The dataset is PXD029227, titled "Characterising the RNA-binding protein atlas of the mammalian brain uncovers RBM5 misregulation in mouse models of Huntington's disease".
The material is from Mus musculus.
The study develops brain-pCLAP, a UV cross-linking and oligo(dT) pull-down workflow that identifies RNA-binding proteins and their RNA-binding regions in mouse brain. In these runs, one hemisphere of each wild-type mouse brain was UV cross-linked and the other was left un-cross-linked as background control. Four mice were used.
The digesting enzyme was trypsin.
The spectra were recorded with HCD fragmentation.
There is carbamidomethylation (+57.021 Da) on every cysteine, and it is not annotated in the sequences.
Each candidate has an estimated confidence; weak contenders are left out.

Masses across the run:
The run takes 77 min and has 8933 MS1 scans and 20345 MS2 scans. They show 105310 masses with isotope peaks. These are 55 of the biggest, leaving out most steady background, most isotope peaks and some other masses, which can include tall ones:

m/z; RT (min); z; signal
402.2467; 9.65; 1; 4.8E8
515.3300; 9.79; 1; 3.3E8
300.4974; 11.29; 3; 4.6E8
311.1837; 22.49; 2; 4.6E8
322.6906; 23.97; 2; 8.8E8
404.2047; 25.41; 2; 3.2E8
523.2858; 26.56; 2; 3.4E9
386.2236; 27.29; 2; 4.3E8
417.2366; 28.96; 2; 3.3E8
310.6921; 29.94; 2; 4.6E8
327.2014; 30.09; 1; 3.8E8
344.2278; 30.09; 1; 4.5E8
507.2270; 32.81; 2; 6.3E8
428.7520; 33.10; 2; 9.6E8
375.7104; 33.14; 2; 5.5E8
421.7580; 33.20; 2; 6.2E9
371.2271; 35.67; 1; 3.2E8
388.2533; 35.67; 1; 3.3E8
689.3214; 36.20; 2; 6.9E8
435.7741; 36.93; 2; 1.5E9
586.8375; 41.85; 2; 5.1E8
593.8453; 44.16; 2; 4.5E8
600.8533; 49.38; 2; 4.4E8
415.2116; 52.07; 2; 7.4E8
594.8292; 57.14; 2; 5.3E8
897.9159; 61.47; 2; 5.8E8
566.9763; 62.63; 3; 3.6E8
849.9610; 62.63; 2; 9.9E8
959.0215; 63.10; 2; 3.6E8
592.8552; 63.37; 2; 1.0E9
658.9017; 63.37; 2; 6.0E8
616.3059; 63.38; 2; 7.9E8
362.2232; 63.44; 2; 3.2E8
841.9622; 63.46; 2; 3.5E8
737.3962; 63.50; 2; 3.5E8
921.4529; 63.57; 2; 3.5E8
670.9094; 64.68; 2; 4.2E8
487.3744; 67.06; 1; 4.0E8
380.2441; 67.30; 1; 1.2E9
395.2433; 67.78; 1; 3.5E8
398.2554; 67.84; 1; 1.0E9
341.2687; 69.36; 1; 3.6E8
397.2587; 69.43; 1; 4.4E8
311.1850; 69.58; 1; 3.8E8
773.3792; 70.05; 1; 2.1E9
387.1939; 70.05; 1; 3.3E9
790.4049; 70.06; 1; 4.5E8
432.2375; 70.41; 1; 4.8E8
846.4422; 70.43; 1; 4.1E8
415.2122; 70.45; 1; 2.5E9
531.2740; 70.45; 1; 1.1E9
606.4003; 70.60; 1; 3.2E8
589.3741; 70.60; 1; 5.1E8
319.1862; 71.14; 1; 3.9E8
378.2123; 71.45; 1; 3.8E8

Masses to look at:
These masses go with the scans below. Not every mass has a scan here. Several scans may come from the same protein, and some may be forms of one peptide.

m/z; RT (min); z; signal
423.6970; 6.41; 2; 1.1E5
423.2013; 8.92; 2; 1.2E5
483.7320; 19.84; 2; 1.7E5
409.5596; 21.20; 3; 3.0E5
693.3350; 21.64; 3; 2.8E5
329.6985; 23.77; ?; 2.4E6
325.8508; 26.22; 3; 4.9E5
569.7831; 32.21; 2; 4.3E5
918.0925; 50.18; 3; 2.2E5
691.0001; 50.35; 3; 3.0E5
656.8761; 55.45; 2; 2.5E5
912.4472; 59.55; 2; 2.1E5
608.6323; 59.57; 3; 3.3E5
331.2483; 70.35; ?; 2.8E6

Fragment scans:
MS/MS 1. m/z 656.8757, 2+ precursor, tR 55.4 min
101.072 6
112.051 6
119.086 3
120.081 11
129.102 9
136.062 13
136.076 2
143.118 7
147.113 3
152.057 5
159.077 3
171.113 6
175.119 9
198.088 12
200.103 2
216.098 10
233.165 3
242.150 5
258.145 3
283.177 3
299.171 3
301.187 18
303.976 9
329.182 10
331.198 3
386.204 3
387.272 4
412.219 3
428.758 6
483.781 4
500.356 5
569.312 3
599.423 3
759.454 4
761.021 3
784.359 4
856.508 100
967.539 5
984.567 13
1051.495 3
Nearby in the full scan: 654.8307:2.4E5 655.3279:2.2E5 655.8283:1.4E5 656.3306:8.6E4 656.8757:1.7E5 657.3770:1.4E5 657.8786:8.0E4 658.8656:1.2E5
ID: ASGLQPCVIVIR (99%)
Protein: Zinc finger RNA binding protein 2 (Zfr2, E9Q5M4)
Explained peaks: 101.072 imm. Q, 143.118 int GL-CO, 159.077 b2, 171.113 int GL, 175.119 y1, 198.088 b3-H2O, 216.098 b3, 242.150 int LQ, 258.145 int SGL, 299.171 int GLQ, 301.187 a4, 329.182 b4, 386.204 int SGLQ, 387.272 y3, 428.758 y7(2+), 500.356 y4, 569.312 int PCVIV, 599.423 y5, 759.454 y6, 856.508 y7, 967.539 y8-NH3, 984.567 y8

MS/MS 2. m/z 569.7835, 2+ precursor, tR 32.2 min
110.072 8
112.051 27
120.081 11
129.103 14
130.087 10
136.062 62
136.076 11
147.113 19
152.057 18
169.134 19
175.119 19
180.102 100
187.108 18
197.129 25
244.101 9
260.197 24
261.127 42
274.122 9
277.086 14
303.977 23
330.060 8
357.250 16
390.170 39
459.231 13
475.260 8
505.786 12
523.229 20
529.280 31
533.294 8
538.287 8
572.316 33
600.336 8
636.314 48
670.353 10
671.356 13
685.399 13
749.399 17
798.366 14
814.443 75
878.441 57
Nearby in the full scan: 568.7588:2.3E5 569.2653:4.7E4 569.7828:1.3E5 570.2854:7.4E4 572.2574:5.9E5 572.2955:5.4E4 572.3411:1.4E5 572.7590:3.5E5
ID: LM[+15.9949]EILNSM[+15.9949]R (99%)
Protein: CBP80/20-dependent translation initiation factor (Ctif, E9Q1U6)
Explained peaks: 175.119 y1, 197.129 b2-CH4SO, 261.127 b2, 390.170 b3, 459.231 y4-CH4SO, 523.229 y4, 572.316 y5-CH4SO, 636.314 y5, 685.399 y6-CH4SO, 749.399 y6, 814.443 y7-CH4SO, 878.441 y7

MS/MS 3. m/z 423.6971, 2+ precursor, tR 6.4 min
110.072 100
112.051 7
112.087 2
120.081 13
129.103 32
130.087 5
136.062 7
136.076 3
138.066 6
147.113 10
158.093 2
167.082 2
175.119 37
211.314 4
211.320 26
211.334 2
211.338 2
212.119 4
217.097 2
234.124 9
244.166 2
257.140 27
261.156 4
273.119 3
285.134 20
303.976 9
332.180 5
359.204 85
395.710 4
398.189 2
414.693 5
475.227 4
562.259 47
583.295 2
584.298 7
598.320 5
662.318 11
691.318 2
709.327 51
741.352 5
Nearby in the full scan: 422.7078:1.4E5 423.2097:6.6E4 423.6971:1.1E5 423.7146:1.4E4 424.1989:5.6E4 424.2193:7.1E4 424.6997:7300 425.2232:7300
ID: HFSNADR (95%)
Protein: Chromodomain-helicase-DNA-binding protein 2 (Chd2, E9PZM4)
Explained peaks: 110.072 imm. H, 112.087 imm. R-NH3, 120.081 imm. F, 158.093 y1-NH3, 175.119 y1, 257.140 a2, 273.119 y2-NH3, 285.134 b2, 414.693 precursor-H2O(2+), 475.227 y4, 562.259 y5, 691.318 y6-H2O, 709.327 y6

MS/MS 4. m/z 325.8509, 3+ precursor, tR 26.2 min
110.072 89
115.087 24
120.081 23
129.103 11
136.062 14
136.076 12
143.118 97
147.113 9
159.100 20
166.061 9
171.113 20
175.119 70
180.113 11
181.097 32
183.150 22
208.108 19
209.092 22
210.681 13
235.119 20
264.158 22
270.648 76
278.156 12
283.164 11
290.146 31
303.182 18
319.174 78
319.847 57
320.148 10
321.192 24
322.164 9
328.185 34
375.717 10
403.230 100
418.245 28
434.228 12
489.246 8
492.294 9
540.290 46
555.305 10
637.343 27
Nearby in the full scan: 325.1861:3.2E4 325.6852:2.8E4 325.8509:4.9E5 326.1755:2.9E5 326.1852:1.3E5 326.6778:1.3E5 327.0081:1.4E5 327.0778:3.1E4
ID: QPLPHIDR (99%)
Protein: CBP80/20-dependent translation initiation factor (Ctif, E9Q1U6)
Explained peaks: 110.072 imm. H, 175.119 y1, 208.108 b2-H2O, 209.092 b2-NH3, 235.119 int PH, 270.648 y4(2+), 278.156 b5-H2O(2+), 283.164 y7(3+), 290.146 y2, 319.174 y5(2+), 319.847 precursor-H2O(3+), 321.192 b3-H2O, 375.717 y6(2+), 403.230 y3, 418.245 b4-H2O, 540.290 y4, 555.305 b5-H2O, 637.343 y5

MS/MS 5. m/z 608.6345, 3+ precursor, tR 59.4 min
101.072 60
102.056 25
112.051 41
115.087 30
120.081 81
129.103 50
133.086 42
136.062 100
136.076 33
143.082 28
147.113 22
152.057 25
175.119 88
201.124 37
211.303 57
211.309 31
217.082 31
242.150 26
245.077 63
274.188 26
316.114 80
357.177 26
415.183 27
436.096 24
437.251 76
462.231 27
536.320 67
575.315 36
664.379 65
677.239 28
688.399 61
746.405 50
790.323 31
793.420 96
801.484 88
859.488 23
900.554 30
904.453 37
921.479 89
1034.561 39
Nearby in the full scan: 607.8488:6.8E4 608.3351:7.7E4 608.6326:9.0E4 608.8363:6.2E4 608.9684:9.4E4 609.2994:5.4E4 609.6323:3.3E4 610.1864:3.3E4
ID: AAVCDCILQEQVYVR (99%)
Protein: Large ribosomal subunit protein mL65 (Mrps30, Q9D0G0)
Explained peaks: 101.072 imm. Q, 102.056 imm. E, 115.087 a2, 136.076 imm. Y, 143.082 b2, 175.119 y1, 242.150 b3, 274.188 y2, 357.177 int EQV, 436.096 int CDC, 437.251 y3, 536.320 y4, 664.379 y5, 677.239 b6, 790.323 b7, 793.420 y6, 904.453 y7-NH3, 921.479 y7, 1034.561 y8

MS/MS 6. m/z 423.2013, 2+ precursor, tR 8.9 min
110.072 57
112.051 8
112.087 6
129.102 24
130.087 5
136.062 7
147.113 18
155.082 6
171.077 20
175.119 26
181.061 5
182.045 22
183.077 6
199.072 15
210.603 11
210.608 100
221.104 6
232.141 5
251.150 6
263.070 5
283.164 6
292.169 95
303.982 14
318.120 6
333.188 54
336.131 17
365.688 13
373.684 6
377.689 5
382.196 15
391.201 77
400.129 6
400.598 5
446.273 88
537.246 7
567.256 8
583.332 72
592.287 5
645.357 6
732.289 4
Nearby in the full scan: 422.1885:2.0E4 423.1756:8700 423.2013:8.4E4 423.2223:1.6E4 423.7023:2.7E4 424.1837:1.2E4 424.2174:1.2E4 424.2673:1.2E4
ID: DM[+15.9949]HLTGR (99%)
Protein: Zinc finger RNA binding protein 2 (Zfr2, E9Q5M4)
Explained peaks: 110.072 imm. H, 112.087 imm. R-NH3, 175.119 y1, 199.072 b2-CH4SO, 232.141 y2, 251.150 int HL, 263.070 b2, 283.164 y5-H2O(2+), 292.169 y5(2+), 333.188 y3, 336.131 b3-CH4SO, 365.688 y6(2+), 391.201 precursor-CH4SO(2+), 400.129 b3, 446.273 y4, 583.332 y5

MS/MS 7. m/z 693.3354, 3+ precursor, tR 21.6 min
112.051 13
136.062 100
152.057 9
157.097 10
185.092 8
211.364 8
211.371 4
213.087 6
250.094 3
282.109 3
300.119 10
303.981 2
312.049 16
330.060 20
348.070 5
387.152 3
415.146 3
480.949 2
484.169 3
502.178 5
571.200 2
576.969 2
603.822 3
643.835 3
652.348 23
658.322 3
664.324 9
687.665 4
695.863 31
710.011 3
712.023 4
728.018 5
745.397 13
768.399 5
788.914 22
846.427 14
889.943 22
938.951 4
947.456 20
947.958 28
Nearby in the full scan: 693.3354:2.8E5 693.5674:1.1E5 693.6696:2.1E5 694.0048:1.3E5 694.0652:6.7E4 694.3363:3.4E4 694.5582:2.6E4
ID: SPDSDSVSPGPQRPPPSSQR (90%)
Protein: Zinc finger RNA binding protein 2 (Zfr2, E9Q5M4)
Explained peaks: 157.097 a2, 185.092 b2, 213.087 int PD, 282.109 b3-H2O, 300.119 b3, 387.152 b4, 415.146 int PDSD, 484.169 b5-H2O, 502.178 b5, 571.200 b6-H2O, 603.822 y11(2+), 643.835 y12-NH3(2+), 652.348 y12(2+), 664.324 y19(3+), 687.665 precursor-NH3(3+), 695.863 y13(2+), 745.397 y14(2+), 768.399 y7, 788.914 y15(2+), 846.427 y16(2+), 889.943 y17(2+), 938.951 y18-NH3(2+), 947.456 y18(2+), 947.958 y18(2+) isotope

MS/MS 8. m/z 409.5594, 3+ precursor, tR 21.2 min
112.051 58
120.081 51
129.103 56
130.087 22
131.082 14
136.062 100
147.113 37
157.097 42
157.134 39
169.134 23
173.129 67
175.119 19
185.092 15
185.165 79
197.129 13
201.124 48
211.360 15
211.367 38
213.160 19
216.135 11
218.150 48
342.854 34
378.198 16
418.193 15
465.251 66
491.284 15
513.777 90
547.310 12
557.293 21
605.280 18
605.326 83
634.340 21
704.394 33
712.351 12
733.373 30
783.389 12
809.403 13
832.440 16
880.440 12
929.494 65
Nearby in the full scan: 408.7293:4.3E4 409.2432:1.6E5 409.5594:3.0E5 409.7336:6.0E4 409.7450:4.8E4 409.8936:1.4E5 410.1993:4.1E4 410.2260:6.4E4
ID: ISPPVKEEEAK (99%)
Protein: Zinc finger CCCH domain-containing protein 14 (Zc3h14, Q8BJ05)
Explained peaks: 129.103 y1-H2O, 130.087 y1-NH3, 147.113 y1, 173.129 a2, 201.124 b2, 218.150 y2, 342.854 y9(3+), 465.251 y8(2+), 513.777 y9(2+), 557.293 y10(2+), 605.280 y5, 712.351 int PVKEEE, 733.373 y6, 832.440 y7, 929.494 y8

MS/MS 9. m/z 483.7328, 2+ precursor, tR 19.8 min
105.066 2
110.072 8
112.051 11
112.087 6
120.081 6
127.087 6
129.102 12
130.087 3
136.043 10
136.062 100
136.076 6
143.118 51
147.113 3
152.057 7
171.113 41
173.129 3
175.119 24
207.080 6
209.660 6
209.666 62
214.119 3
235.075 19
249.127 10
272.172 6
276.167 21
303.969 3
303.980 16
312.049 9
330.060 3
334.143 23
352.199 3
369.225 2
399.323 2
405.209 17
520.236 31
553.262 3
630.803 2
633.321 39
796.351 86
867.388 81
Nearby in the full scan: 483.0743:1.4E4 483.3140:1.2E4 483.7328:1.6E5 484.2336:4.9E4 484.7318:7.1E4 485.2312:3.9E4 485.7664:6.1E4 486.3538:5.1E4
ID: VAM[+31.9898]IDETR (90%)
Protein: MICOS complex subunit Mic60 (Immt, Q8CAQ8)
Explained peaks: 112.087 imm. R-NH3, 143.118 a2, 171.113 b2, 175.119 y1, 207.080 int AM[+31.9898]-CO, 235.075 int AM[+31.9898], 276.167 y2, 334.143 b3, 405.209 y3, 520.236 y4, 633.321 y5, 796.351 y6, 867.388 y7

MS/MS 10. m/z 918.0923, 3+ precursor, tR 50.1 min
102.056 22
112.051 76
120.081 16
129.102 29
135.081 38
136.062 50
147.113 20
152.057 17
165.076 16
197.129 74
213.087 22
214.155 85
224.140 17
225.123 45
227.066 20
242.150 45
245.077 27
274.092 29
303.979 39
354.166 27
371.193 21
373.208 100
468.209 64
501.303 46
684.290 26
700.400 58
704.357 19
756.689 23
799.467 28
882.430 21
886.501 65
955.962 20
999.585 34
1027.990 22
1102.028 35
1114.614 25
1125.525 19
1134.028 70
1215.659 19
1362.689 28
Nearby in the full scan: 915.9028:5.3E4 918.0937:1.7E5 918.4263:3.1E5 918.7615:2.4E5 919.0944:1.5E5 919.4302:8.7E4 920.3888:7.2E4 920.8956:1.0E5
ID: QLEDPDGSFSNAEM[+15.9949]TDLSVAQKPEK (99%)
Protein: Zinc finger CCCH domain-containing protein 14 (Zc3h14, Q8BJ05)
Explained peaks: 102.056 imm. E, 120.081 imm. F, 129.102 y1-H2O, 147.113 y1, 213.087 int DP, 214.155 a2, 224.140 b2-H2O, 225.123 b2-NH3, 227.066 int ED-H2O, 242.150 b2, 245.077 int ED, 354.166 b3-NH3, 371.193 b3, 373.208 y3, 468.209 b4-H2O, 501.303 y4, 700.400 y6, 799.467 y7, 882.430 y16(2+), 886.501 y8, 955.962 y17(2+), 999.585 y9, 1027.990 y19(2+), 1102.028 y21-CH4SO(2+), 1114.614 y10, 1125.525 y21-NH3(2+), 1134.028 y21(2+), 1215.659 y11, 1362.689 y12

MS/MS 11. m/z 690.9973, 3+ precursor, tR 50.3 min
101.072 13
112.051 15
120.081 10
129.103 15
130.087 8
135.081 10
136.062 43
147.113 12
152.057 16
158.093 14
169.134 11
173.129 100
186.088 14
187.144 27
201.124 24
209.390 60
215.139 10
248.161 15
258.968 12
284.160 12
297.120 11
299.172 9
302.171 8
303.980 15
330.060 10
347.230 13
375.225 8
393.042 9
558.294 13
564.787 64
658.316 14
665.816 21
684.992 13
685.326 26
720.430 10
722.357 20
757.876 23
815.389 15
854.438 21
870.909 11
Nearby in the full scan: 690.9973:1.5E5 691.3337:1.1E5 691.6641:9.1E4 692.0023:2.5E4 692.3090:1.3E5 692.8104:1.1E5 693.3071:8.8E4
ID: QGQQDALSDPEDVLDRER (90%)
Protein: Zinc finger RNA binding protein 2 (Zfr2, E9Q5M4)
Explained peaks: 101.072 a1, 158.093 a2, 186.088 b2, 297.120 b3-NH3, 564.787 y9(2+), 665.816 y11(2+), 684.992 precursor-H2O(3+), 685.326 precursor-NH3(3+), 722.357 y12(2+), 757.876 y13(2+), 815.389 y14(2+), 870.909 y15-NH3(2+)

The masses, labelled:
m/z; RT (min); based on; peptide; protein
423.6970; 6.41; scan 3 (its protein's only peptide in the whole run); HFSNADR; Chd2 (rests on one peptide)
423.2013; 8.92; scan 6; DM[+15.9949]HLTGR; Zfr2
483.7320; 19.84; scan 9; VAM[+31.9898]IDETR; Immt
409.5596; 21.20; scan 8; ISPPVKEEEAK; Zc3h14
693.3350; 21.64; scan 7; SPDSDSVSPGPQRPPPSSQR; Zfr2
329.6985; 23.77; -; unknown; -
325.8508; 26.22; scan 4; QPLPHIDR; Ctif
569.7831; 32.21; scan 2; LM[+15.9949]EILNSM[+15.9949]R; Ctif
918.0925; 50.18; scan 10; QLEDPDGSFSNAEM[+15.9949]TDLSVAQKPEK; Zc3h14
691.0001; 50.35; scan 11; QGQQDALSDPEDVLDRER; Zfr2
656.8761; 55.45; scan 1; ASGLQPCVIVIR; Zfr2
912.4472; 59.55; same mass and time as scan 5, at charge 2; AAVCDCILQEQVYVR; Mrps30
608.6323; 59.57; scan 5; AAVCDCILQEQVYVR; Mrps30
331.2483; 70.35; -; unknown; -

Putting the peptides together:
- Scans 1, 6, 7 and 11: 4 peptides of Zinc finger RNA binding protein 2 (Zfr2, E9Q5M4). These scans cover residues 130-149, 416-422, 680-697 and 715-726 of its 874 residues.
- Scans 2 and 4: 2 peptides of CBP80/20-dependent translation initiation factor (Ctif, E9Q1U6). These scans cover residues 135-142 and 400-408 of its 623 residues.
- Scans 8 and 10: 2 peptides of Zinc finger CCCH domain-containing protein 14 (Zc3h14, Q8BJ05). These scans cover residues 408-418 and 572-596 of its 735 residues.